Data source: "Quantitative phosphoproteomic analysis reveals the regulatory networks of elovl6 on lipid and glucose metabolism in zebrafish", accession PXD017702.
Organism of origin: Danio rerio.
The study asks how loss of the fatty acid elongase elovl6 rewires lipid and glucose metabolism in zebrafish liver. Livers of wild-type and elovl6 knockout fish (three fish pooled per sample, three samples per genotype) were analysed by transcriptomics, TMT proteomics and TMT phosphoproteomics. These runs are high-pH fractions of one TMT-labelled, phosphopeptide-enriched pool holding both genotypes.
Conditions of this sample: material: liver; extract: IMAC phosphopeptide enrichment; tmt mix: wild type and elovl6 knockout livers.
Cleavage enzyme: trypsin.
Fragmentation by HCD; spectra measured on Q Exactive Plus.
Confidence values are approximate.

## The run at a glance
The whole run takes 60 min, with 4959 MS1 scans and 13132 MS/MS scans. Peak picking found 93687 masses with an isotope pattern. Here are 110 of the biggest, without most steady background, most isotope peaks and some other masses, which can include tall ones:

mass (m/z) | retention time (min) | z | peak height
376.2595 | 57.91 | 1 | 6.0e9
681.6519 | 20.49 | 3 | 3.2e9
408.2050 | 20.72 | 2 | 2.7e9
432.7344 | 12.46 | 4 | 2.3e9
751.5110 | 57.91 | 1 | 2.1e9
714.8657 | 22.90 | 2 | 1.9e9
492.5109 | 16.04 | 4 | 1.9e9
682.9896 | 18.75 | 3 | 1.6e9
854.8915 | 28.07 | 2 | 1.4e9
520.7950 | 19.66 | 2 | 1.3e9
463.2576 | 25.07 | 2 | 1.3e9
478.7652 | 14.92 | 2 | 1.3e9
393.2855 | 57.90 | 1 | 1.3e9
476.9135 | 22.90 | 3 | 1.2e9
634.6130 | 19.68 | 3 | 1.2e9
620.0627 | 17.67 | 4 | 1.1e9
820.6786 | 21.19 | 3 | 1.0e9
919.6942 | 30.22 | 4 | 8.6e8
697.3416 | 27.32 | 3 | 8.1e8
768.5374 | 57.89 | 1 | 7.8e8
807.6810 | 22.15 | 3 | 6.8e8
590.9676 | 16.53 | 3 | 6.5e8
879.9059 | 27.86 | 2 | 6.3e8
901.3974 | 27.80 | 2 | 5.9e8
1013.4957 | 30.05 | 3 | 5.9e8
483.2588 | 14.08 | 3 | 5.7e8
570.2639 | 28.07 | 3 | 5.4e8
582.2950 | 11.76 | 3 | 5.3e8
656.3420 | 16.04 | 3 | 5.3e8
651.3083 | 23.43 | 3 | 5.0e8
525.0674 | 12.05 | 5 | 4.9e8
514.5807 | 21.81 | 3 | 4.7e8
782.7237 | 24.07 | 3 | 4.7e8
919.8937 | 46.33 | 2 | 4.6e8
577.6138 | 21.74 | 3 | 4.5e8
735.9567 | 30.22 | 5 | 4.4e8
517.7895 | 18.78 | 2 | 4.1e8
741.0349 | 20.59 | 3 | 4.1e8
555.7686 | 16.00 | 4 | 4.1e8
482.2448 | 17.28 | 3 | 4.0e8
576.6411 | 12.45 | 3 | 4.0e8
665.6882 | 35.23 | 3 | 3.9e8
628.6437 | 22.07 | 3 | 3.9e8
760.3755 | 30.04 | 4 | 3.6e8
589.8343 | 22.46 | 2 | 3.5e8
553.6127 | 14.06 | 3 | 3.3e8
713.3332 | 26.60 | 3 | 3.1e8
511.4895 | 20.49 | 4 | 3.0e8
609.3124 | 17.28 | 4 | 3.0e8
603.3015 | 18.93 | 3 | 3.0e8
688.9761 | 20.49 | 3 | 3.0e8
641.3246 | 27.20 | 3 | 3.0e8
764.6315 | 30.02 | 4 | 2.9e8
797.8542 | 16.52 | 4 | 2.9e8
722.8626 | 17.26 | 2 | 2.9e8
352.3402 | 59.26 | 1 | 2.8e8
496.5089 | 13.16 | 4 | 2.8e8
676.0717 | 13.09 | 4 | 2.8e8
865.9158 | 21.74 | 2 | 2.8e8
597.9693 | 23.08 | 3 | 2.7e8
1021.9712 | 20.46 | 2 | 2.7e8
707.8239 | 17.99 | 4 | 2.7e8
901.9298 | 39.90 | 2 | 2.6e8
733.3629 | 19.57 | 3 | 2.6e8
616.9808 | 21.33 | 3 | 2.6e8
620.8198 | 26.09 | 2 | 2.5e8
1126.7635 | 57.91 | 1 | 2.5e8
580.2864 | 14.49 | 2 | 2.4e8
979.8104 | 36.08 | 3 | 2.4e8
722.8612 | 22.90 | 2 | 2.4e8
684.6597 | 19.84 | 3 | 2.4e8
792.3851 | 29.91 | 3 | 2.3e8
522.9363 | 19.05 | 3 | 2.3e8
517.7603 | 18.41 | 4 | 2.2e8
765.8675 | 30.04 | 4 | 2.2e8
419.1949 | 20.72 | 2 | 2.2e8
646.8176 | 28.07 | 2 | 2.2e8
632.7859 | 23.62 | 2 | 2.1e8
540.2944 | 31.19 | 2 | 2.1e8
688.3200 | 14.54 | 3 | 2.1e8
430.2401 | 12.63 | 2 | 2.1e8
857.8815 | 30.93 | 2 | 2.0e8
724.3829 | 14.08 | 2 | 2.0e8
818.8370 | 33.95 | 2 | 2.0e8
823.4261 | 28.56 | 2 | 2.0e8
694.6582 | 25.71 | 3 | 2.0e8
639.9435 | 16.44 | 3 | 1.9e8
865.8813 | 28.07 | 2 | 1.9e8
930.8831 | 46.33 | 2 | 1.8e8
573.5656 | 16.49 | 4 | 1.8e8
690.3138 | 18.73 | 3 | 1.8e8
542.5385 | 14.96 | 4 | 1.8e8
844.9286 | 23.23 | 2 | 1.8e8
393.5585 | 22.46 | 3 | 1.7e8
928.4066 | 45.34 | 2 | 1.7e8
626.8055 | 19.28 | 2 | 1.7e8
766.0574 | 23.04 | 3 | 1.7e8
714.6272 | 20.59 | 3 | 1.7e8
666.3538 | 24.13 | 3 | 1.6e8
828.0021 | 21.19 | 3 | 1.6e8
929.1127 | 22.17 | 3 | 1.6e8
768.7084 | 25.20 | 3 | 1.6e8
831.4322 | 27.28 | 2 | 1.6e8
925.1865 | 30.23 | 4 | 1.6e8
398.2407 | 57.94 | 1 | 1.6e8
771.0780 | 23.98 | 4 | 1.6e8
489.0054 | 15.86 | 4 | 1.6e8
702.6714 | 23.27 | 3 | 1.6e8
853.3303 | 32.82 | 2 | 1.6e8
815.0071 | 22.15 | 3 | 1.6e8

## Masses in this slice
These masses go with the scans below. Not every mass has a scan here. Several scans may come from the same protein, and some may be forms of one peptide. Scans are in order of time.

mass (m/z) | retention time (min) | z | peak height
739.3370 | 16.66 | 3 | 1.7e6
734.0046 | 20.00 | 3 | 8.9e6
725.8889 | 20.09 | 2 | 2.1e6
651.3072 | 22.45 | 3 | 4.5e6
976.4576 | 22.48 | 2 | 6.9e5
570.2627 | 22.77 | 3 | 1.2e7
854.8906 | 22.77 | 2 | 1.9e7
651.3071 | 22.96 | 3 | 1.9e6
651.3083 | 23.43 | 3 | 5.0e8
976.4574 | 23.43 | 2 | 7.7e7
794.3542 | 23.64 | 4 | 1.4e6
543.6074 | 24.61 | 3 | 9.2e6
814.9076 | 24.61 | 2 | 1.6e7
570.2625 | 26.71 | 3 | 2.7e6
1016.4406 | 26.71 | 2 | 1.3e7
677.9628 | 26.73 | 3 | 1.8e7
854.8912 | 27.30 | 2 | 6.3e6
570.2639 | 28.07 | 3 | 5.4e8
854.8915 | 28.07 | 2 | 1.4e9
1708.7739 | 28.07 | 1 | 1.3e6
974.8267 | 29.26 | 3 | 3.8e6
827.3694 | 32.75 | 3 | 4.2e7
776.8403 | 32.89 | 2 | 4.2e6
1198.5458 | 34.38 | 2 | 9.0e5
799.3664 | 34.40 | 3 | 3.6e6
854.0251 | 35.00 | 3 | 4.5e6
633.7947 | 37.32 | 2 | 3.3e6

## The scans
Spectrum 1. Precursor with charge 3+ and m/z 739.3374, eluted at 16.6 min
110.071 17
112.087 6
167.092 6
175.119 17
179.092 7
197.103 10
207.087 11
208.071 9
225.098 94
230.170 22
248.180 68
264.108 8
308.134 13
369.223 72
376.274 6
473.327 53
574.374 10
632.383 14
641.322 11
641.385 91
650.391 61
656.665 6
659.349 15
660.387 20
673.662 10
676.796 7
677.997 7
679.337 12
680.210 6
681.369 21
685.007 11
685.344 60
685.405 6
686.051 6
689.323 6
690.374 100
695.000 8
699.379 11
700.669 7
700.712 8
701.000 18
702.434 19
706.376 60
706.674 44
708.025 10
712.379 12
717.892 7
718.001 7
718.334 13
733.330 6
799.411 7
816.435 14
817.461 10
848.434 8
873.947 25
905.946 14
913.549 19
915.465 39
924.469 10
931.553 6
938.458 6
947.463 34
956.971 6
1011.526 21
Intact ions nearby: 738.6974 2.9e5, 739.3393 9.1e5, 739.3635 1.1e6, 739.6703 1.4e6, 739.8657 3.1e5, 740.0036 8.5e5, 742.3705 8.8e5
Annotation:
  376.274 y1
  473.327 y2
  574.374 y3
  702.434 y4
  817.461 y5
  685.405 y4-NH3
  706.674 precursor-H3PO4³⁺
  718.001 precursor-CH4SO³⁺
  733.330 precursor-H2O³⁺
  110.071 imm(H)
  230.170 intact tag
  718.334 precursor-CH4SO³⁺ 13C
Best candidate: [TMT6plex]-SHT[Phospho]DNM[Oxidation]DSSVDQTPK[TMT6plex]
Probability: 0.35
Other contenders: [TMT6plex]-S[Phospho]HTDNM[Oxidation]DSSVDQTPK[TMT6plex], probability 0.25; [TMT6plex]-SHTDNM[Oxidation]DS[Phospho]SVDQTPK[TMT6plex], probability 0.15; [TMT6plex]-SHTDNM[Oxidation]DSS[Phospho]VDQTPK[TMT6plex], probability 0.10
From: Protein NDRG1a isoform X1 (ndrg1a, A0AC58HZ95)

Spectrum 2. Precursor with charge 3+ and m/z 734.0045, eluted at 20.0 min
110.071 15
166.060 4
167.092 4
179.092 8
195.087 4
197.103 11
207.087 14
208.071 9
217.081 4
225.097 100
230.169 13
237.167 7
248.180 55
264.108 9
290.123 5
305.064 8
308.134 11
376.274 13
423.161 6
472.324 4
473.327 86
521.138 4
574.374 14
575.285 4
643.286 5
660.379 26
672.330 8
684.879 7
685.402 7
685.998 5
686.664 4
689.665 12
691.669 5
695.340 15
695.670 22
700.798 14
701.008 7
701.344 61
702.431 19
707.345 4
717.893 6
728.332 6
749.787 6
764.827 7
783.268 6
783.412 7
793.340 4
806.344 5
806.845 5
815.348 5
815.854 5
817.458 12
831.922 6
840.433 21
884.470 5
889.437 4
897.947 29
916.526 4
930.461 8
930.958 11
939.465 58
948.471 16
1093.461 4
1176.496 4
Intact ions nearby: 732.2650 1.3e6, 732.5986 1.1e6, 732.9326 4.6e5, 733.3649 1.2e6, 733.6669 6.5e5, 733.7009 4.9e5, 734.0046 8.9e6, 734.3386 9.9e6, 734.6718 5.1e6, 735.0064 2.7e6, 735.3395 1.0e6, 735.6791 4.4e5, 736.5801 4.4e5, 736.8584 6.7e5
Annotation:
  376.274 y1
  473.327 y2
  237.167 y2²⁺
  574.374 y3
  702.431 y4
  817.458 y5
  916.526 y6
  749.787 b11²⁺
  685.402 y4-NH3
  643.286 b10-H3PO4²⁺
  700.798 b11-H3PO4²⁺
  764.827 b12-H3PO4²⁺
  815.348 b13-H3PO4²⁺
  701.344 precursor-H3PO4³⁺
  728.332 precursor-NH3³⁺
  110.071 imm(H)
  230.169 intact tag
  815.854 b13-H3PO4²⁺ 13C
Best candidate: [TMT6plex]-SHT[Phospho]DNMDSSVDQTPK[TMT6plex]
Probability: 0.45
Other contenders: [TMT6plex]-S[Phospho]HTDNMDSSVDQTPK[TMT6plex], probability 0.30; [TMT6plex]-SHTDNMDS[Phospho]SVDQTPK[TMT6plex], probability 0.10; [TMT6plex]-SHTDNMDSS[Phospho]VDQTPK[TMT6plex], probability 0.05
From: Protein NDRG1a isoform X1 (ndrg1a, A0AC58HZ95)

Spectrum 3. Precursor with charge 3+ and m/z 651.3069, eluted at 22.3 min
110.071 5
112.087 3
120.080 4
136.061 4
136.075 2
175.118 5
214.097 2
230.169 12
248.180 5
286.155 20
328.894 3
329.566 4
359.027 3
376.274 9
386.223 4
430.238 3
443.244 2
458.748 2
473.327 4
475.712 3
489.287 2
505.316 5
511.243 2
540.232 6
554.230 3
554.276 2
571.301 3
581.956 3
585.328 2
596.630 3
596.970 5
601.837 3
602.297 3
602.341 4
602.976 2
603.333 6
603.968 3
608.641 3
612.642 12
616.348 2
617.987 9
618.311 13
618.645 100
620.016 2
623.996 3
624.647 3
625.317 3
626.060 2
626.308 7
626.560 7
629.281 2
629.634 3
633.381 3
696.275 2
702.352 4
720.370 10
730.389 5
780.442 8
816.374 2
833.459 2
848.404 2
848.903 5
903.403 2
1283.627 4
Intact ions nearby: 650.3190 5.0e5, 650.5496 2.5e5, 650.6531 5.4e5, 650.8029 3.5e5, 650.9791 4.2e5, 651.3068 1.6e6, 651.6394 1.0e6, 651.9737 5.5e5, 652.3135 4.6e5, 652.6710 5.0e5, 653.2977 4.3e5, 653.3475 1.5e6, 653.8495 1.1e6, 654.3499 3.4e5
Annotation:
  175.118 y1
  489.287 b3
  720.370 b6
  833.459 b7
  1283.627 b11
  571.301 y5-H3PO4
  286.155 y5-H3PO4²⁺
  511.243 y9-H3PO4²⁺
  618.645 precursor-H3PO4³⁺
  112.087 imm(R-NH3)
  120.080 imm(F)
  230.169 intact tag
Best candidate: [TMT6plex]-TASGSSITSFDGNRS[Phospho]R
Probability: 0.90
From: Protein NDRG1a isoform X1 (ndrg1a, A0AC58HZ95)

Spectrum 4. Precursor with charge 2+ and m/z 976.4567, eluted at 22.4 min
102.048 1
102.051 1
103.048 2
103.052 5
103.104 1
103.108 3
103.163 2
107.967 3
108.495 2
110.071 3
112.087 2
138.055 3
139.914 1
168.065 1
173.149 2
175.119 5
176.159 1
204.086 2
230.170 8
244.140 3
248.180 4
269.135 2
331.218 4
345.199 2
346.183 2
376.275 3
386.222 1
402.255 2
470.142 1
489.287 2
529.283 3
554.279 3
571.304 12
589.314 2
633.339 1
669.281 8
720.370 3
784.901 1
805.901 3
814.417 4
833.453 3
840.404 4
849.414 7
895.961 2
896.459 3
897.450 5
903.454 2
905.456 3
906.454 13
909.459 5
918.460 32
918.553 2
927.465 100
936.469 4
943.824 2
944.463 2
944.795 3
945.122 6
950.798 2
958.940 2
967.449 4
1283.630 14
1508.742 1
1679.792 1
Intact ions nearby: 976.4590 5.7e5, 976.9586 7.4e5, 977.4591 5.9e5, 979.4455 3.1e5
The same neutral mass as scan 3, at another charge and at about the same time. The peaks in common include scan 3's b3, b6, b7, b11 and y1.
Annotation:
  175.119 y1
  669.281 y5
  331.218 b1
  402.255 b2
  489.287 b3
  633.339 b5
  720.370 b6
  833.453 b7
  1283.630 b11
  805.901 b14²⁺
  244.140 y2-H3PO4
  571.304 y5-H3PO4
  840.404 b15-H3PO4²⁺
  927.465 precursor-H3PO4²⁺
  967.449 precursor-H2O²⁺
  112.087 imm(R-NH3)
  230.170 intact tag
Best candidate: [TMT6plex]-TASGSSITSFDGNRS[Phospho]R
Probability: 0.99
From: Protein NDRG1a isoform X1 (ndrg1a, A0AC58HZ95)

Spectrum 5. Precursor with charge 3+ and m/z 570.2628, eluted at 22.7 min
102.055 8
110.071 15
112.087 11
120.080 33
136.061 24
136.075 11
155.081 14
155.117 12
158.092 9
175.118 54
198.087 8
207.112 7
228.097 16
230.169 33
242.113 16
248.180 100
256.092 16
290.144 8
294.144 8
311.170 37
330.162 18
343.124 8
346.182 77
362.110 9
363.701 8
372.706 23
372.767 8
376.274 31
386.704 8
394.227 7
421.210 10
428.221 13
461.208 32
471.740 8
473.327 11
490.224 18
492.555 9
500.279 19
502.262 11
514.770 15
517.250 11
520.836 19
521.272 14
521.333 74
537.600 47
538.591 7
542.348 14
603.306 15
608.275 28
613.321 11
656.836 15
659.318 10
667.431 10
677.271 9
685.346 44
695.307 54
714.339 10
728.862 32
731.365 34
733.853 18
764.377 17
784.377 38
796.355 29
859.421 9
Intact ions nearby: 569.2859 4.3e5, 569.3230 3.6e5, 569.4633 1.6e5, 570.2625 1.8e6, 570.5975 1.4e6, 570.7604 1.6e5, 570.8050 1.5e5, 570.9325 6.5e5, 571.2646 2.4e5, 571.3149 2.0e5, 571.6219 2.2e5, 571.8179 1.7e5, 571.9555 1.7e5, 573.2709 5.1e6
Annotation:
  175.118 y1
  346.182 y3
  461.208 y4
  608.275 y5
  695.307 y6
  796.355 y7
  158.092 y1-NH3
  490.224 y9-NH3²⁺
  537.600 precursor-H3PO4³⁺
  112.087 imm(R-NH3)
  120.080 imm(F)
  230.169 intact tag
Best candidate: [TMT6plex]-TASGS[Phospho]SITSFDGNR
Probability: 0.35
Other contenders: [TMT6plex]-TAS[Phospho]GSSITSFDGNR, probability 0.25; [TMT6plex]-TASGSS[Phospho]ITSFDGNR, probability 0.20; [TMT6plex]-T[Phospho]ASGSSITSFDGNR, probability 0.10
From: Protein NDRG1a isoform X1 (ndrg1a, A0AC58HZ95)

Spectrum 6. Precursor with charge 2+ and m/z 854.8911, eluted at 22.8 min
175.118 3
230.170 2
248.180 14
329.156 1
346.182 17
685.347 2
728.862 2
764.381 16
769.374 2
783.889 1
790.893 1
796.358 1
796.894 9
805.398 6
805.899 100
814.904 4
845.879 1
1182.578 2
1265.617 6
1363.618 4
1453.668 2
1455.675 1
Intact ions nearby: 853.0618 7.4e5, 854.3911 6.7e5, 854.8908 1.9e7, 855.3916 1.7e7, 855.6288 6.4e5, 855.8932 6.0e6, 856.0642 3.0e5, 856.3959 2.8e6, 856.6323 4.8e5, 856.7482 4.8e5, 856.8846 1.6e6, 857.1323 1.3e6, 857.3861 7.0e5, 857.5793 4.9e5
Annotation:
  175.118 y1
  346.182 y3
  796.358 y7
  1363.618 b11
  329.156 y3-NH3
  1265.617 b11-H3PO4
  805.899 precursor-H3PO4²⁺
  845.879 precursor-H2O²⁺
  230.170 intact tag
Best candidate: [TMT6plex]-TASGS[Phospho]SITSFDGNR
Probability: 0.20
Other contenders: [TMT6plex]-TASGSS[Phospho]ITSFDGNR, probability 0.15; [TMT6plex]-TAS[Phospho]GSSITSFDGNR, probability 0.15; [TMT6plex]-T[Phospho]ASGSSITSFDGNR, probability 0.05
From: Protein NDRG1a isoform X1 (ndrg1a, A0AC58HZ95), if the peptide is right

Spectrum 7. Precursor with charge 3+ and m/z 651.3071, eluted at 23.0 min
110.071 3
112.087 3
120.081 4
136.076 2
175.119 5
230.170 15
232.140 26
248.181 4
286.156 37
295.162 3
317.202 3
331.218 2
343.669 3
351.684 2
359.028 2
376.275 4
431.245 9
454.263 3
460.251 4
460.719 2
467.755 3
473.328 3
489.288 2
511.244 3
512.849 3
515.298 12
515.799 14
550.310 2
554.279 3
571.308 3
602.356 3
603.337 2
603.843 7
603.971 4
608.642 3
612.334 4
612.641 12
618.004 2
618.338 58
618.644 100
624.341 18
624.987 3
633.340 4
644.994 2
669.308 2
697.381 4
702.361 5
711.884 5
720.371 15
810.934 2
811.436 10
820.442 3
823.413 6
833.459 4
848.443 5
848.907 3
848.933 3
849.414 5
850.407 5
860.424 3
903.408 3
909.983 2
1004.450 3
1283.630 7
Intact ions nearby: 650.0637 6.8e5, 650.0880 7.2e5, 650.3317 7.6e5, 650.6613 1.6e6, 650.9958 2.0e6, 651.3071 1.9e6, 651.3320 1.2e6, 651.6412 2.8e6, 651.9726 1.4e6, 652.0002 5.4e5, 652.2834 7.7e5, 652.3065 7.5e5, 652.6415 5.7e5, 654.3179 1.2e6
Same precursor as scan 3. The peaks in common include scan 3's b3, b6, b7, b11 and y1.
Annotation:
  175.119 y1
  331.218 b1
  489.288 b3
  633.340 b5
  720.371 b6
  833.459 b7
  1283.630 b11
  571.308 y5-H3PO4
  286.156 y5-H3PO4²⁺
  343.669 y6-H3PO4²⁺
  460.719 y8-H3PO4²⁺
  511.244 y9-H3PO4²⁺
  702.361 b6-H2O
  618.644 precursor-H3PO4³⁺
  112.087 imm(R-NH3)
  120.081 imm(F)
  230.170 intact tag
Best candidate: [TMT6plex]-TASGSSITSFDGNRS[Phospho]R
Probability: 0.98
From: Protein NDRG1a isoform X1 (ndrg1a, A0AC58HZ95)

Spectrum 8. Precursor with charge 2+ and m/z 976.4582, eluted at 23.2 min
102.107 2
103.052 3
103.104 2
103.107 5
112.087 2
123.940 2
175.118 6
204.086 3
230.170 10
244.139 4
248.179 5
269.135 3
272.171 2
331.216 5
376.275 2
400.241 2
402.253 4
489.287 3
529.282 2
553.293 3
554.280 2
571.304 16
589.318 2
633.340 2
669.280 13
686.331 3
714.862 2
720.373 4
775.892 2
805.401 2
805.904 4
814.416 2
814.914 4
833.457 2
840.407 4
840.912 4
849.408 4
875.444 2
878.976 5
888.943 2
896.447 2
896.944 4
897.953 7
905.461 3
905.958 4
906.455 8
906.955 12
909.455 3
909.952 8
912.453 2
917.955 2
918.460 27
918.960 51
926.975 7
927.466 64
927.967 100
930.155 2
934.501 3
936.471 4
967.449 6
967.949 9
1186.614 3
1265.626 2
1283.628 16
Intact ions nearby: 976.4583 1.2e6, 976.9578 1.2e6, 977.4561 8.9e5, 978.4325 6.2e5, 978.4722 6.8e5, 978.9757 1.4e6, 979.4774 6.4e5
Same neutral mass as scan 7, at another charge and at about the same time. The peaks in common include that scan's b1, b3, b5, b6, b7, b11 and y1.
Annotation:
  175.118 y1
  669.280 y5
  331.216 b1
  402.253 b2
  489.287 b3
  633.340 b5
  720.373 b6
  833.457 b7
  934.501 b8
  1283.628 b11
  805.904 b14²⁺
  244.139 y2-H3PO4
  400.241 y3-H3PO4
  571.304 y5-H3PO4
  686.331 y6-H3PO4
  1265.626 b11-H2O
  840.407 b15-H3PO4²⁺
  927.466 precursor-H3PO4²⁺
  967.449 precursor-H2O²⁺
  967.949 precursor-NH3²⁺
  112.087 imm(R-NH3)
  230.170 intact tag
  840.912 b15-H3PO4²⁺ 13C
  927.967 precursor-H3PO4²⁺ 13C
Best candidate: [TMT6plex]-TASGSSITSFDGNRS[Phospho]R
Probability: 0.99
From: Protein NDRG1a isoform X1 (ndrg1a, A0AC58HZ95)

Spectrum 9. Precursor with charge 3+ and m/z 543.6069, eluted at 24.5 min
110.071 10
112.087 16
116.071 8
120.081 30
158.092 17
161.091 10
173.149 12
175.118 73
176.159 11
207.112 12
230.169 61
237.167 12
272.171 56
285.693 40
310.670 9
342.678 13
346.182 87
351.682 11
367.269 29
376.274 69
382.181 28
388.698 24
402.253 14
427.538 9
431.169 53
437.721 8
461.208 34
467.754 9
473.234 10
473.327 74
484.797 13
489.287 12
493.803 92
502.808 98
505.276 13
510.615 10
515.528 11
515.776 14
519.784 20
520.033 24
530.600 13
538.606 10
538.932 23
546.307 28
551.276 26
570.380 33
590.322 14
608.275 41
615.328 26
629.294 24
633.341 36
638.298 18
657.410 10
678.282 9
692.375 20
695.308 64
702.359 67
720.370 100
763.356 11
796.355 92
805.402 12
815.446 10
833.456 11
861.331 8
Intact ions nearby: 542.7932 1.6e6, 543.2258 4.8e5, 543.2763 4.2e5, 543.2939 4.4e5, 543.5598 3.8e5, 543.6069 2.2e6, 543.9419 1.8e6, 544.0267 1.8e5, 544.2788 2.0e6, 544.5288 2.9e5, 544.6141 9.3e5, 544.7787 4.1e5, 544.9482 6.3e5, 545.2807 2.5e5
Against scan 4, the neutral mass is about 323.10 Da lighter. Shared peaks include scan 4's b2, b3, b5, b6, b7 and y1. Moved by the same mass: scan 4's y5 to 346.182 (y3 here).
Annotation:
  175.118 y1
  346.182 y3
  461.208 y4
  608.275 y5
  695.308 y6
  796.355 y7
  402.253 b2
  489.287 b3
  546.307 b4
  633.341 b5
  720.370 b6
  833.456 b7
  158.092 y1-NH3
  678.282 y6-NH3
  615.328 b5-H2O
  702.359 b6-H2O
  815.446 b7-H2O
  692.375 a6
  112.087 imm(R-NH3)
  120.081 imm(F)
  230.169 intact tag
Best candidate: [TMT6plex]-TASGSSITSFDGNR
Probability: 0.99
From: Protein NDRG1a isoform X1 (ndrg1a, A0AC58HZ95)

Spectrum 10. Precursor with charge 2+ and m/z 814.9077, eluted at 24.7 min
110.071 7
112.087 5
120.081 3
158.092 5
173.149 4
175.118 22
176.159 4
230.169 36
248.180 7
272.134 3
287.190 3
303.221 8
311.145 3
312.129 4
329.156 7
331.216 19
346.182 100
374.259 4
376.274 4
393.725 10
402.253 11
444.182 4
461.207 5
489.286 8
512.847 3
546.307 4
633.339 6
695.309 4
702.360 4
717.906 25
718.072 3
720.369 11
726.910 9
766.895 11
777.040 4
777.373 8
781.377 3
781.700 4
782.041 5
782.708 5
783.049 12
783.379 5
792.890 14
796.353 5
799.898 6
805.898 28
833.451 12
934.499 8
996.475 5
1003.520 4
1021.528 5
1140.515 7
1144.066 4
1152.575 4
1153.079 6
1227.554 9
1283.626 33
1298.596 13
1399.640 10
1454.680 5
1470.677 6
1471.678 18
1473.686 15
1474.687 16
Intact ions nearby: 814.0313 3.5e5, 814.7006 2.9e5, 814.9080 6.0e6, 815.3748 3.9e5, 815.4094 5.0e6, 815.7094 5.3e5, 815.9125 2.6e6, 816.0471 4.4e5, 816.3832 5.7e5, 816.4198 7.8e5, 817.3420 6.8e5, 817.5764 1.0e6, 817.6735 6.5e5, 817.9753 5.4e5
The same neutral mass as scan 9, in a different charge state and at about the same time. Shared peaks include scan 9's b5, b6, b7, y1, y3, y4, y6 and y7.
Annotation:
  175.118 y1
  346.182 y3
  461.207 y4
  695.309 y6
  796.353 y7
  996.475 y9
  1140.515 y11
  1227.554 y12
  1298.596 y13
  331.216 b1
  402.253 b2
  489.286 b3
  546.307 b4
  633.339 b5
  720.369 b6
  833.451 b7
  934.499 b8
  1021.528 b9
  1283.626 b11
  1454.680 b13
  158.092 y1-NH3
  272.134 y2-NH3
  329.156 y3-NH3
  444.182 y4-NH3
  702.360 b6-H2O
  1003.520 b9-H2O
  303.221 a1
  374.259 a2
  805.898 precursor-H2O²⁺
  112.087 imm(R-NH3)
  120.081 imm(F)
  230.169 intact tag
Best candidate: [TMT6plex]-TASGSSITSFDGNR
Probability: 0.99
From: Protein NDRG1a isoform X1 (ndrg1a, A0AC58HZ95)

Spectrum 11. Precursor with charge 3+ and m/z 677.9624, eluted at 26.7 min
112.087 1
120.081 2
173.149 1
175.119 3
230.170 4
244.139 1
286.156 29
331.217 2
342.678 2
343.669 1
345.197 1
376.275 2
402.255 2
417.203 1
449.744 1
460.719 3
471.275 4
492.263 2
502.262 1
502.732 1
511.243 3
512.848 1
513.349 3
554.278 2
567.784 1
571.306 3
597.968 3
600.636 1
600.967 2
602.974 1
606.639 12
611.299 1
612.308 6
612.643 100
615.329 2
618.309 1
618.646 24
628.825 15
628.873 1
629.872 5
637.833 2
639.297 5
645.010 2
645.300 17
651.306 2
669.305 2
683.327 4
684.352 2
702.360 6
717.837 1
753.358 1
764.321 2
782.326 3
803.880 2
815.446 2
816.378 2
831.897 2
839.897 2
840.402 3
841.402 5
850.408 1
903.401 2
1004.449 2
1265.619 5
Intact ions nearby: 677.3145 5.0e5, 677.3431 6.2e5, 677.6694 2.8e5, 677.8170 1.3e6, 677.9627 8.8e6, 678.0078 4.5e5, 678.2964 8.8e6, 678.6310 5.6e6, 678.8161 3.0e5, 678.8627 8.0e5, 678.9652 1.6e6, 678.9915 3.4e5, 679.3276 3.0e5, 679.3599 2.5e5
Compared with scan 8, this peptide measures about 79.96 Da heavier. The peaks in common include scan 8's b1, b2 and y1.
Annotation:
  175.119 y1
  331.217 b1
  402.255 b2
  244.139 y2-H3PO4
  571.306 y5-H3PO4
  286.156 y5-H3PO4²⁺
  343.669 y6-H3PO4²⁺
  417.203 y7-H3PO4²⁺
  460.719 y8-H3PO4²⁺
  511.243 y9-H3PO4²⁺
  567.784 y10-H3PO4²⁺
  611.299 y11-H3PO4²⁺
  683.327 y13-H3PO4²⁺
  471.275 b3-H3PO4
  615.329 b5-H3PO4
  702.360 b6-H3PO4
  782.326 b6-H2O
  815.446 b7-H3PO4
  1265.619 b11-H3PO4
  645.300 precursor-H3PO4³⁺
  112.087 imm(R-NH3)
  120.081 imm(F)
  230.170 intact tag
Best candidate: [TMT6plex]-TAS[Phospho]GSSITSFDGNRS[Phospho]R
Probability: 0.95
From: Protein NDRG1a isoform X1 (ndrg1a, A0AC58HZ95)

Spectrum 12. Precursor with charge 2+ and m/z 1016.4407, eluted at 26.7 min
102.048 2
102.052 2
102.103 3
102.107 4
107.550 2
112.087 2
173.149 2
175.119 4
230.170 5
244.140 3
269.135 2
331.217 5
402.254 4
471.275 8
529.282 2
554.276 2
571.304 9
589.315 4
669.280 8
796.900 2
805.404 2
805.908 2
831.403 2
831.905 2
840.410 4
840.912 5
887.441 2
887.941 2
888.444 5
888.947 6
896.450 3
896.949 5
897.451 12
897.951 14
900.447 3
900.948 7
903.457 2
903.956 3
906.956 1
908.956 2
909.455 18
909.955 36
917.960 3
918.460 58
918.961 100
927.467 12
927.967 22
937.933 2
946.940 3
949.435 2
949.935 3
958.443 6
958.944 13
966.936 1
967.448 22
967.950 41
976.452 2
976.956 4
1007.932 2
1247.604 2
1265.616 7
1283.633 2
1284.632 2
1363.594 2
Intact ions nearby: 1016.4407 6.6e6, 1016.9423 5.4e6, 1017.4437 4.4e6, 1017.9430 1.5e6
Annotation:
  175.119 y1
  669.280 y5
  331.217 b1
  402.254 b2
  1363.594 b11
  244.140 y2-H3PO4
  571.304 y5-H3PO4
  471.275 b3-H3PO4
  1265.616 b11-H3PO4
  796.900 b14-H3PO4²⁺
  967.448 precursor-H3PO4²⁺
  1007.932 precursor-NH3²⁺
  112.087 imm(R-NH3)
  230.170 intact tag
  967.950 precursor-H3PO4²⁺ 13C
Best candidate: [TMT6plex]-TAS[Phospho]GSSITSFDGNRS[Phospho]R
Probability: 0.50
Other contenders: [TMT6plex]-TASGS[Phospho]SITSFDGNRS[Phospho]R, probability 0.20; [TMT6plex]-TASGSS[Phospho]ITSFDGNRS[Phospho]R, probability 0.10; [TMT6plex]-TASGSSITS[Phospho]FDGNRS[Phospho]R, probability 0.05
From: Protein NDRG1a isoform X1 (ndrg1a, A0AC58HZ95)

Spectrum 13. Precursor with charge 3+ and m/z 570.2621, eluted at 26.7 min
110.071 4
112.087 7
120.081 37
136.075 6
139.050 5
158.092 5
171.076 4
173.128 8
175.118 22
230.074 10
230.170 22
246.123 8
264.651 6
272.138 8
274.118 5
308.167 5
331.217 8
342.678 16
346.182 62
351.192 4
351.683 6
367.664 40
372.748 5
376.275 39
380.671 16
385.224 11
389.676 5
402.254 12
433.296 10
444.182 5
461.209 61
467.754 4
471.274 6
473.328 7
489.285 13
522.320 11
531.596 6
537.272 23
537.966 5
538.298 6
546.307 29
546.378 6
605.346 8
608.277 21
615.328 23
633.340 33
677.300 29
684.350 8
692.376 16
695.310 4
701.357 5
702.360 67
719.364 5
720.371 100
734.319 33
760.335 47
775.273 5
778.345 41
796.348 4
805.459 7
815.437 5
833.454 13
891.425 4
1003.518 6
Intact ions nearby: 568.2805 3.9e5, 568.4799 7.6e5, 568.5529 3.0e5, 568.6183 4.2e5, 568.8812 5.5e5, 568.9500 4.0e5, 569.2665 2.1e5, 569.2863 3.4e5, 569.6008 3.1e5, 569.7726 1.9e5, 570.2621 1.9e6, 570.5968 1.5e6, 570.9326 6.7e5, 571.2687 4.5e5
Against scan 10, this peptide measures about 79.96 Da heavier. Recurring here: scan 10's b3, b4, b5, b6, b7, y1, y3 and y4. Shifted by that mass: that scan's y6 to 775.273.
Annotation:
  175.118 y1
  346.182 y3
  461.209 y4
  608.277 y5
  775.273 y6
  331.217 b1
  402.254 b2
  489.285 b3
  546.307 b4
  633.340 b5
  720.371 b6
  833.454 b7
  158.092 y1-NH3
  444.182 y4-NH3
  677.300 y6-H3PO4
  778.345 y7-H3PO4
  389.676 y7-H3PO4²⁺
  891.425 y8-H3PO4
  471.274 b3-H2O
  615.328 b5-H2O
  702.360 b6-H2O
  815.437 b7-H2O
  1003.518 b9-H3PO4
  605.346 a5
  692.376 a6
  805.459 a7
  112.087 imm(R-NH3)
  120.081 imm(F)
  230.170 intact tag
Best candidate: [TMT6plex]-TASGSSITS[Phospho]FDGNR
Probability: 0.98
From: Protein NDRG1a isoform X1 (ndrg1a, A0AC58HZ95)

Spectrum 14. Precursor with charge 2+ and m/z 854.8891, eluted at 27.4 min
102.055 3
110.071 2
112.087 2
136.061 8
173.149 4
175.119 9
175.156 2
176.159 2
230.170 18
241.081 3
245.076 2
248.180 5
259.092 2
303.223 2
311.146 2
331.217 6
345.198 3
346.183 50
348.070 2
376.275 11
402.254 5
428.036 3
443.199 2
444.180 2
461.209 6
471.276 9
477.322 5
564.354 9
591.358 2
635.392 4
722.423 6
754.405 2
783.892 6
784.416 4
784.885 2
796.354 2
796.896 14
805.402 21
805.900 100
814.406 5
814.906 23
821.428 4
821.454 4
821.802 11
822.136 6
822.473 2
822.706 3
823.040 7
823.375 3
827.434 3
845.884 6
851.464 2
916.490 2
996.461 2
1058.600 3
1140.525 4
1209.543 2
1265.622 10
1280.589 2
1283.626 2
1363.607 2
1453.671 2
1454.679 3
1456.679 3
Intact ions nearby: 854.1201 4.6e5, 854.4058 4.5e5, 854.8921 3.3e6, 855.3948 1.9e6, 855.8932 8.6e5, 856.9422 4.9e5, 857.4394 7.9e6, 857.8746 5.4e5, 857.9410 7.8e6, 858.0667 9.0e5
The same neutral mass as scan 13, at another charge. A modification may sit on another residue here, which would move the fragments between the two sites. The peaks in common include that scan's b1, b2, y1, y3 and y4.
Annotation:
  175.119 y1
  346.183 y3
  461.209 y4
  796.354 y7
  1140.525 y11
  331.217 b1
  402.254 b2
  1363.607 b11
  443.199 y4-H2O
  444.180 y4-NH3
  1209.543 y12-H3PO4
  1280.589 y13-H3PO4
  471.276 b3-H3PO4
  916.490 b8-H3PO4
  1265.622 b11-H3PO4
  303.223 a1
  805.900 precursor-H3PO4²⁺
  845.884 precursor-H2O²⁺
  112.087 imm(R-NH3)
  230.170 intact tag
Best candidate: [TMT6plex]-TAS[Phospho]GSSITSFDGNR
Probability: 0.98
From: Protein NDRG1a isoform X1 (ndrg1a, A0AC58HZ95)

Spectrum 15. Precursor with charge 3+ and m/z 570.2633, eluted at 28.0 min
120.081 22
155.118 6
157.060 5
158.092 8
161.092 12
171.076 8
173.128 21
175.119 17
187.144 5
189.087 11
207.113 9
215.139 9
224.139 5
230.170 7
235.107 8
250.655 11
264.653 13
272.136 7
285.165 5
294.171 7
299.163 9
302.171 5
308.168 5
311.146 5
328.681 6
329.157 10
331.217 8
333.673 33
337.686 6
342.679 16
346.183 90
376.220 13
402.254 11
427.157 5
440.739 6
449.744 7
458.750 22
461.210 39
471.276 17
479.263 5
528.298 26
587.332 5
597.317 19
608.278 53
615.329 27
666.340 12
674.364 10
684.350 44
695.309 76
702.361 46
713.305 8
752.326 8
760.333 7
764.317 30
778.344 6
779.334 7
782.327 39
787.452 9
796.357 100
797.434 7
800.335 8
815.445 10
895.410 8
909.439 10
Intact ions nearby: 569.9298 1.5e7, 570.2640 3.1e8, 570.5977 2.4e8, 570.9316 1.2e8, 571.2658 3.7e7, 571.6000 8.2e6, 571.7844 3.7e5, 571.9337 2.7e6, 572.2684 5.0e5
The same precursor as scan 13. A modification may sit on another residue here, which would move the fragments between the two sites. Recurring here: scan 13's b1, b2, y1, y3, y4 and y5.
Annotation:
  175.119 y1
  346.183 y3
  461.210 y4
  608.278 y5
  695.309 y6
  796.357 y7
  909.439 y8
  331.217 b1
  402.254 b2
  713.305 b5
  800.335 b6
  158.092 y1-NH3
  272.136 y2-NH3
  329.157 y3-NH3
  778.344 y7-H2O
  779.334 y7-NH3
  471.276 b3-H3PO4
  528.298 b4-H3PO4
  615.329 b5-H3PO4
  702.361 b6-H3PO4
  782.327 b6-H2O
  815.445 b7-H3PO4
  895.410 b7-H2O
  161.092 int(TS-CO)
  171.076 int(TS-H2O)
  187.144 int(IT-CO)
  189.087 int(TS)
  207.113 int(SF-CO)
  215.139 int(IT)
  235.107 int(SF)
  302.171 int(SIT)
  120.081 imm(F)
  230.170 intact tag
Best candidate: [TMT6plex]-TAS[Phospho]GSSITSFDGNR
Probability: 0.98
From: Protein NDRG1a isoform X1 (ndrg1a, A0AC58HZ95)

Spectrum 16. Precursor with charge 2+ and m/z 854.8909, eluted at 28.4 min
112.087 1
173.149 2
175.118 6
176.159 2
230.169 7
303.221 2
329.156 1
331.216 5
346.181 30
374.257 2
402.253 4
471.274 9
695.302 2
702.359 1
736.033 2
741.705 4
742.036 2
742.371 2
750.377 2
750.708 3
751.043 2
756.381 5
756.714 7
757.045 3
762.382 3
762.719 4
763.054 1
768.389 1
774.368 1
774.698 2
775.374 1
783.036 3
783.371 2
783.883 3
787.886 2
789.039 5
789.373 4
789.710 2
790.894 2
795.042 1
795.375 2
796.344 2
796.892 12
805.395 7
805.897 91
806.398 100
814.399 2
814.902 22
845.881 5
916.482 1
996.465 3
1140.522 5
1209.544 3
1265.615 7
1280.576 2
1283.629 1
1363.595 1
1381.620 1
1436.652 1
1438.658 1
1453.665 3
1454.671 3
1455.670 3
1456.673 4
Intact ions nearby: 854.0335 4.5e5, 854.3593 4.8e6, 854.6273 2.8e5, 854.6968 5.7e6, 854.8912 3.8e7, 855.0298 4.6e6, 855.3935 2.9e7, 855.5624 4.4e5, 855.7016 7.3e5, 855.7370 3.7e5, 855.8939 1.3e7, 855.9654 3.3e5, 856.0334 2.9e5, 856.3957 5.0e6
The same neutral mass as scan 15, at another charge and at about the same time. The peaks in common include scan 15's b1, b2, y1, y3 and y6.
Annotation:
  175.118 y1
  346.181 y3
  695.302 y6
  996.465 y9
  1140.522 y11
  331.216 b1
  402.253 b2
  1363.595 b11
  329.156 y3-NH3
  1209.544 y12-H3PO4
  1280.576 y13-H3PO4
  471.274 b3-H3PO4
  702.359 b6-H3PO4
  916.482 b8-H3PO4
  1265.615 b11-H3PO4
  303.221 a1
  374.257 a2
  805.897 precursor-H3PO4²⁺
  845.881 precursor-H2O²⁺
  112.087 imm(R-NH3)
  230.169 intact tag
  806.398 precursor-H3PO4²⁺ 13C
Best candidate: [TMT6plex]-TAS[Phospho]GSSITSFDGNR
Probability: 0.98
From: Protein NDRG1a isoform X1 (ndrg1a, A0AC58HZ95)

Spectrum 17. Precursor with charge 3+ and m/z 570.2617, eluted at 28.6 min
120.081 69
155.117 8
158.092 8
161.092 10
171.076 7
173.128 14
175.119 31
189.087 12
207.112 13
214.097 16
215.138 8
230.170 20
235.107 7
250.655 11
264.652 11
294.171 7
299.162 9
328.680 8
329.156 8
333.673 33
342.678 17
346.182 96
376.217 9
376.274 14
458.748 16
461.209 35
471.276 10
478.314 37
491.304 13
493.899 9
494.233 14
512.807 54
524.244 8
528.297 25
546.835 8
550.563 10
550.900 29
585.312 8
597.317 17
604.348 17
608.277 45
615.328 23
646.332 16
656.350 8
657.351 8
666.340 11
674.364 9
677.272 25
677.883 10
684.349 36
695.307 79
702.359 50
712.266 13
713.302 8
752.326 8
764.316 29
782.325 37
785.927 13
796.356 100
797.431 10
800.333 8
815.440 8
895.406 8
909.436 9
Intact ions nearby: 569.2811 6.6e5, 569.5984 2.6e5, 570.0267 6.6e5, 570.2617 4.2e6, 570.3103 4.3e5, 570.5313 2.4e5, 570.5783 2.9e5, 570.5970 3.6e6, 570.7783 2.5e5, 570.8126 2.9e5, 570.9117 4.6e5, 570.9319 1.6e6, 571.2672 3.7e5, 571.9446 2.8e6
Same neutral mass as scan 14, at another charge. The peaks in common include scan 14's y1, y3, y4 and y7.
Annotation:
  175.119 y1
  346.182 y3
  461.209 y4
  608.277 y5
  695.307 y6
  796.356 y7
  909.436 y8
  713.302 b5
  800.333 b6
  158.092 y1-NH3
  329.156 y3-NH3
  471.276 b3-H3PO4
  528.297 b4-H3PO4
  615.328 b5-H3PO4
  702.359 b6-H3PO4
  782.325 b6-H2O
  815.440 b7-H3PO4
  895.406 b7-H2O
  161.092 int(TS-CO)
  171.076 int(TS-H2O)
  189.087 int(TS)
  207.112 int(SF-CO)
  215.138 int(IT)
  235.107 int(SF)
  120.081 imm(F)
  230.170 intact tag
Best candidate: [TMT6plex]-TAS[Phospho]GSSITSFDGNR
Probability: 0.65
Other contenders: [TMT6plex]-T[Phospho]ASGSSITSFDGNR, probability 0.35
From: Protein NDRG1a isoform X1 (ndrg1a, A0AC58HZ95)

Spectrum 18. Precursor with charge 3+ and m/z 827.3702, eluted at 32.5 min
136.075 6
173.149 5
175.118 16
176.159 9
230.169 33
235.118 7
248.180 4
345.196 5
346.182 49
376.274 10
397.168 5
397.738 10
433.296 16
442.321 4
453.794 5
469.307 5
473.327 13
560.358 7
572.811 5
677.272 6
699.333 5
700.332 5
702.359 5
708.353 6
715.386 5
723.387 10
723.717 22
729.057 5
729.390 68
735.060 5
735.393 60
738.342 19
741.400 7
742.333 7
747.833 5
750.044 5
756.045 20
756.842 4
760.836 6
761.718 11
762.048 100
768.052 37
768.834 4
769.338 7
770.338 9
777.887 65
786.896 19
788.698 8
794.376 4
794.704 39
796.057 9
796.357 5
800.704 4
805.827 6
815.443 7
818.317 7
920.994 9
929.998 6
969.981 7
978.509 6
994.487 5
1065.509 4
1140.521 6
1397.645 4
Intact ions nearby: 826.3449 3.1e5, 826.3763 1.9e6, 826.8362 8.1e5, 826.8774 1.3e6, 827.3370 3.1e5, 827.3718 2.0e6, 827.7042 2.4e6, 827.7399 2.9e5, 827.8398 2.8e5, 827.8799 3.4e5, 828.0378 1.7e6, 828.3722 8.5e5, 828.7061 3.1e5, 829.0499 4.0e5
Annotation:
  175.118 y1
  346.182 y3
  796.357 y7
  1140.521 y11
  442.321 b2
  794.704 precursor-H3PO4³⁺
  230.169 intact tag
Best candidate: [TMT6plex]-LVRS[Phospho]RT[Phospho]AS[Phospho]GSSITSFDGNR
Probability: 0.20
Other contenders: [TMT6plex]-LVRS[Phospho]RTAS[Phospho]GSS[Phospho]ITSFDGNR, probability 0.05; [TMT6plex]-LVRS[Phospho]RTAS[Phospho]GS[Phospho]SITSFDGNR, probability 0.05
From: Protein NDRG1a isoform X1 (ndrg1a, A0AC58HZ95), if the peptide is right

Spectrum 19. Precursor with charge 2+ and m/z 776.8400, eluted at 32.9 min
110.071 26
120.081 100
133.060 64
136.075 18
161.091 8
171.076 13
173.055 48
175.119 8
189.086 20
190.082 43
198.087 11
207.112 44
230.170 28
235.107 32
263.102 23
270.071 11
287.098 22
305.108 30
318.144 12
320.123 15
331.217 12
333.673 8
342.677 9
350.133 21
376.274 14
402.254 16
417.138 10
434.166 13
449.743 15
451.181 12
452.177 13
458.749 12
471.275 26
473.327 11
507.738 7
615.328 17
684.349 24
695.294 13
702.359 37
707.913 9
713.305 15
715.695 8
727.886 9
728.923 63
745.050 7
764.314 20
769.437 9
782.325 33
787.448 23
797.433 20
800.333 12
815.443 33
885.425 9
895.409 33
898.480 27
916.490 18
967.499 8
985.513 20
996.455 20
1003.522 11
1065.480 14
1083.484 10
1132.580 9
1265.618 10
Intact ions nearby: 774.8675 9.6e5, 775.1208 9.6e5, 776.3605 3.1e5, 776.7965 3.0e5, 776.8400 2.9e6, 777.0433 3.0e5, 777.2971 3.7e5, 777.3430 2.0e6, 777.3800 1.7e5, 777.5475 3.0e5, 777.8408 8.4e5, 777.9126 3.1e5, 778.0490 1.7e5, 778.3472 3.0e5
Compared with scan 14, this peptide measures about 156.10 Da lighter. Shared peaks include that scan's b1 and b2. Moved by the same mass: that scan's y3 to 190.082 (y2 here), y4 to 305.108 (y3 here).
Annotation:
  133.060 y1
  190.082 y2
  305.108 y3
  452.177 y4
  331.217 b1
  402.254 b2
  713.305 b5
  800.333 b6
  173.055 y2-NH3
  287.098 y3-H2O
  434.166 y4-H2O
  471.275 b3-H3PO4
  615.328 b5-H3PO4
  695.294 b5-H2O
  702.359 b6-H3PO4
  782.325 b6-H2O
  815.443 b7-H3PO4
  895.409 b7-H2O
  916.490 b8-H3PO4
  996.455 b8-H2O
  1003.522 b9-H3PO4
  1083.484 b9-H2O
  1265.618 b11-H3PO4
  161.091 int(TS-CO)
  171.076 int(TS-H2O)
  189.086 int(TS)
  207.112 int(SF-CO)
  235.107 int(SF)
  263.102 int(FD)
  320.123 int(FDG)
  350.133 int(SFD)
  451.181 int(TSFD)
  120.081 imm(F)
  230.170 intact tag
Best candidate: [TMT6plex]-TAS[Phospho]GSSITSFDGN
Probability: 0.98
From: Protein NDRG1a isoform X1 (ndrg1a, A0AC58HZ95)

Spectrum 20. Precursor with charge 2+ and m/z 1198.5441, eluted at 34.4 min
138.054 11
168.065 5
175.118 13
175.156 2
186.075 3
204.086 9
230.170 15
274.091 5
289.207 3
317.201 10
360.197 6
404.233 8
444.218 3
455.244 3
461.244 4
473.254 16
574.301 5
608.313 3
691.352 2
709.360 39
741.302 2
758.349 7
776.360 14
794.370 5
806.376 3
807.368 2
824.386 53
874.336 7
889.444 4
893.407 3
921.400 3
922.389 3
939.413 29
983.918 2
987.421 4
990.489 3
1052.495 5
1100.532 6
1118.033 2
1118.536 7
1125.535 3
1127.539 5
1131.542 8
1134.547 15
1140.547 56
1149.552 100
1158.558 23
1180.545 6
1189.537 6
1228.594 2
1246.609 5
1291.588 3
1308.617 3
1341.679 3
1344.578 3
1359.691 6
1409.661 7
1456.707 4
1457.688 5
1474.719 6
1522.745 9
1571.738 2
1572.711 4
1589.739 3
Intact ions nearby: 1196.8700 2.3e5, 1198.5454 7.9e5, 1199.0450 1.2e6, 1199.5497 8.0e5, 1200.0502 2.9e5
Annotation:
  175.118 y1
  360.197 y3
  461.244 y4
  608.313 y5
  709.360 y6
  824.386 y7
  939.413 y8
  1052.495 y9
  1180.545 y10
  1308.617 y11
  1409.661 y12
  1522.745 y13
  317.201 b1
  404.233 b2
  874.336 b6
  987.421 b7
  1344.578 b10
  444.218 y4-NH3
  691.352 y6-H2O
  806.376 y7-H2O
  807.368 y7-NH3
  921.400 y8-H2O
  922.389 y8-NH3
  1291.588 y11-NH3
  473.254 b3-H2O
  574.301 b4-H2O
  741.302 b5-H2O
  776.360 b6-H3PO4
  889.444 b7-H3PO4
  990.489 b8-H3PO4
  1246.609 b10-H3PO4
  1359.691 b11-H3PO4
  1474.719 b12-H3PO4
  1589.739 b13-H3PO4
  289.207 a1
  1149.552 precursor-H3PO4²⁺
  1189.537 precursor-H2O²⁺
  230.170 intact tag
Best candidate: [TMT6plex]-SSSTS[Phospho]DITQQIN[Deamidated]DTFTGQR
Probability: 0.90
From: Ral GTPase-activating protein catalytic subunit alpha 2 (ralgapa2, A0A2R8QI48)

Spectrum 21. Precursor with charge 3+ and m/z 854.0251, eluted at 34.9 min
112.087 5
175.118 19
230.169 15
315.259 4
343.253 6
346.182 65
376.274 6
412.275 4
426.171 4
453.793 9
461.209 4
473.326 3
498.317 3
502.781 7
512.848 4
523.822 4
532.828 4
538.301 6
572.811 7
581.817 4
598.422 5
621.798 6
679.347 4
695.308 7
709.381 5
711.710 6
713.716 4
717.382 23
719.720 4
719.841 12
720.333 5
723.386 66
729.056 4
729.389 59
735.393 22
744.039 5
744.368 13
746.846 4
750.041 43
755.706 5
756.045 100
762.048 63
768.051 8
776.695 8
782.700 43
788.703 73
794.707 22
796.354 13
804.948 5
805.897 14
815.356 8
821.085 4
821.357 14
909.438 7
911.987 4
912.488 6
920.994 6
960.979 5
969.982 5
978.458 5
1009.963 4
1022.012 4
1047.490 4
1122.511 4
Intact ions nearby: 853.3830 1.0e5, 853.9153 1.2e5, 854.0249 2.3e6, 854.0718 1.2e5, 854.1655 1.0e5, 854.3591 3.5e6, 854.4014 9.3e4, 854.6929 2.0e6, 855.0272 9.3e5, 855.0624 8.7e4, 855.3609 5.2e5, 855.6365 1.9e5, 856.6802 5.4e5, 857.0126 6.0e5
Compared with scan 15, this peptide measures about 851.29 Da heavier. Shared peaks include scan 15's y1, y3, y4, y6, y7 and y8.
Annotation:
  175.118 y1
  346.182 y3
  461.209 y4
  695.308 y6
  796.354 y7
  909.438 y8
  343.253 b1
  598.422 b3
  978.458 y9-H3PO4
  1122.511 y11-H3PO4
  412.275 b5-H3PO4²⁺
  502.781 b6-H3PO4²⁺
  538.301 b7-H3PO4²⁺
  621.798 b8-H3PO4²⁺
  315.259 a1
  821.357 precursor-H3PO4³⁺
  112.087 imm(R-NH3)
  230.169 intact tag
Best candidate: [TMT6plex]-LVRS[Phospho]RT[Phospho]AS[Phospho]GSS[Phospho]ITSFDGNR
Probability: 0.70
Other contenders: [TMT6plex]-LVRS[Phospho]RT[Phospho]AS[Phospho]GS[Phospho]SITSFDGNR, probability 0.15; [TMT6plex]-LVRS[Phospho]RT[Phospho]ASGS[Phospho]S[Phospho]ITSFDGNR, probability 0.10
From: Protein NDRG1a isoform X1 (ndrg1a, A0AC58HZ95)

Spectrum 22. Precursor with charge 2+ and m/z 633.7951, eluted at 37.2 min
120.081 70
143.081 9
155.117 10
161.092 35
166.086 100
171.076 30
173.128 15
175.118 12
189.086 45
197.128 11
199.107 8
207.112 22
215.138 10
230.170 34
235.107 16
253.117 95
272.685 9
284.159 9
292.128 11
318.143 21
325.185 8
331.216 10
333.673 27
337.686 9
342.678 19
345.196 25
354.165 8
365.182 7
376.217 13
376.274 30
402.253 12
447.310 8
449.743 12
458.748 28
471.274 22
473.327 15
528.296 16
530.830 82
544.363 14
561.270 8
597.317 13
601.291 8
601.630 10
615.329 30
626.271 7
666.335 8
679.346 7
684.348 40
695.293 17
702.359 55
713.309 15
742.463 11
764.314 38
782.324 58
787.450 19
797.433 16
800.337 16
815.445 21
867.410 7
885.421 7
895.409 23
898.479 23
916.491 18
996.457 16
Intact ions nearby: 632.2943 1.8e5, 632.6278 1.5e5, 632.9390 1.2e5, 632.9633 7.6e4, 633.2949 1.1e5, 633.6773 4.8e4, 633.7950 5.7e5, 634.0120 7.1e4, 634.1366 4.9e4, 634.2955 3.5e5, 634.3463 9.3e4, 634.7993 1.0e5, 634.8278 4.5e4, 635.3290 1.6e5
Compared with scan 19, the neutral mass is about 286.09 Da lighter. Shared peaks include scan 19's b1, b2, b5 and b6. Moved by the same mass: that scan's y4 to 166.086 (y1 here).
Annotation:
  166.086 y1
  253.117 y2
  354.165 y3
  331.216 b1
  402.253 b2
  626.271 b4
  713.309 b5
  800.337 b6
  235.107 y2-H2O
  471.274 b3-H3PO4
  528.296 b4-H3PO4
  615.329 b5-H3PO4
  695.293 b5-H2O
  702.359 b6-H3PO4
  782.324 b6-H2O
  815.445 b7-H3PO4
  895.409 b7-H2O
  916.491 b8-H3PO4
  996.457 b8-H2O
  161.092 int(TS-CO)
  171.076 int(TS-H2O)
  189.086 int(TS)
  197.128 int(IT-H2O)
  215.138 int(IT)
  120.081 imm(F)
  230.170 intact tag
Best candidate: [TMT6plex]-TAS[Phospho]GSSITSF
Probability: 0.99
From: Protein NDRG1a isoform X1 (ndrg1a, A0AC58HZ95)

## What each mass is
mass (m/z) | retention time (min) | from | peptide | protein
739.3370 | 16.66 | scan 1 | [TMT6plex]-SHT[Phospho]DNM[Oxidation]DSSVDQTPK[TMT6plex] (site uncertain) | ndrg1a
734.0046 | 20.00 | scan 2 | [TMT6plex]-SHT[Phospho]DNMDSSVDQTPK[TMT6plex] (site uncertain) | ndrg1a
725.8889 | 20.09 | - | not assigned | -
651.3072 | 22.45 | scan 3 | [TMT6plex]-TASGSSITSFDGNRS[Phospho]R | ndrg1a
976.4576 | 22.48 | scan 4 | [TMT6plex]-TASGSSITSFDGNRS[Phospho]R | ndrg1a
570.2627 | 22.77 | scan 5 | [TMT6plex]-TASGS[Phospho]SITSFDGNR (site uncertain) | ndrg1a
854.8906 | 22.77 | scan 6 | [TMT6plex]-TASGS[Phospho]SITSFDGNR (only a guess) | ndrg1a, if the peptide is right
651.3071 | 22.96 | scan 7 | [TMT6plex]-TASGSSITSFDGNRS[Phospho]R | ndrg1a
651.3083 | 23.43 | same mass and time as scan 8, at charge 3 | [TMT6plex]-TASGSSITSFDGNRS[Phospho]R | ndrg1a
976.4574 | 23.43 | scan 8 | [TMT6plex]-TASGSSITSFDGNRS[Phospho]R | ndrg1a
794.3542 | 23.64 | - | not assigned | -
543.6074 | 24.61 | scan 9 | [TMT6plex]-TASGSSITSFDGNR | ndrg1a
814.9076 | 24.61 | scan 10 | [TMT6plex]-TASGSSITSFDGNR | ndrg1a
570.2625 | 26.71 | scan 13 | [TMT6plex]-TASGSSITS[Phospho]FDGNR | ndrg1a
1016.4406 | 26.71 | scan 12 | [TMT6plex]-TAS[Phospho]GSSITSFDGNRS[Phospho]R (site uncertain) | ndrg1a
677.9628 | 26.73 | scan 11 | [TMT6plex]-TAS[Phospho]GSSITSFDGNRS[Phospho]R | ndrg1a
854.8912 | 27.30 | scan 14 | [TMT6plex]-TAS[Phospho]GSSITSFDGNR | ndrg1a
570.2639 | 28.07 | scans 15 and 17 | [TMT6plex]-TAS[Phospho]GSSITSFDGNR | ndrg1a
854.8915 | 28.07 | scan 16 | [TMT6plex]-TAS[Phospho]GSSITSFDGNR | ndrg1a
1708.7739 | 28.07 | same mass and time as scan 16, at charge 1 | [TMT6plex]-TAS[Phospho]GSSITSFDGNR | ndrg1a
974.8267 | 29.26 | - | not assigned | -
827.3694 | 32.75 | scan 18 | [TMT6plex]-LVRS[Phospho]RT[Phospho]AS[Phospho]GSSITSFDGNR (only a guess) | ndrg1a, if the peptide is right
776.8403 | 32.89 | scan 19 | [TMT6plex]-TAS[Phospho]GSSITSFDGN | ndrg1a
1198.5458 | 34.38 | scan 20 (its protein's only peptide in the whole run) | [TMT6plex]-SSSTS[Phospho]DITQQIN[Deamidated]DTFTGQR | ralgapa2 (rests on one peptide)
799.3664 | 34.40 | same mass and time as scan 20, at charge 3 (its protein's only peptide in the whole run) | [TMT6plex]-SSSTS[Phospho]DITQQIN[Deamidated]DTFTGQR | ralgapa2 (rests on one peptide)
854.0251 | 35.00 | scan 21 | [TMT6plex]-LVRS[Phospho]RT[Phospho]AS[Phospho]GSS[Phospho]ITSFDGNR (site uncertain) | ndrg1a
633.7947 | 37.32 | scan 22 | [TMT6plex]-TAS[Phospho]GSSITSF | ndrg1a

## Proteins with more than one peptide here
- Scans 1, 2, 3, 4, 5, 7, 8, 9, 10, 11, 12, 13, 14, 15, 16, 17, 19, 21 and 22: 6 peptides of Protein NDRG1a isoform X1 (ndrg1a, A0AC58HZ95). These scans cover residues 322-342 and 372-386 of its 392 residues. Scans 6 and 18 may belong here too.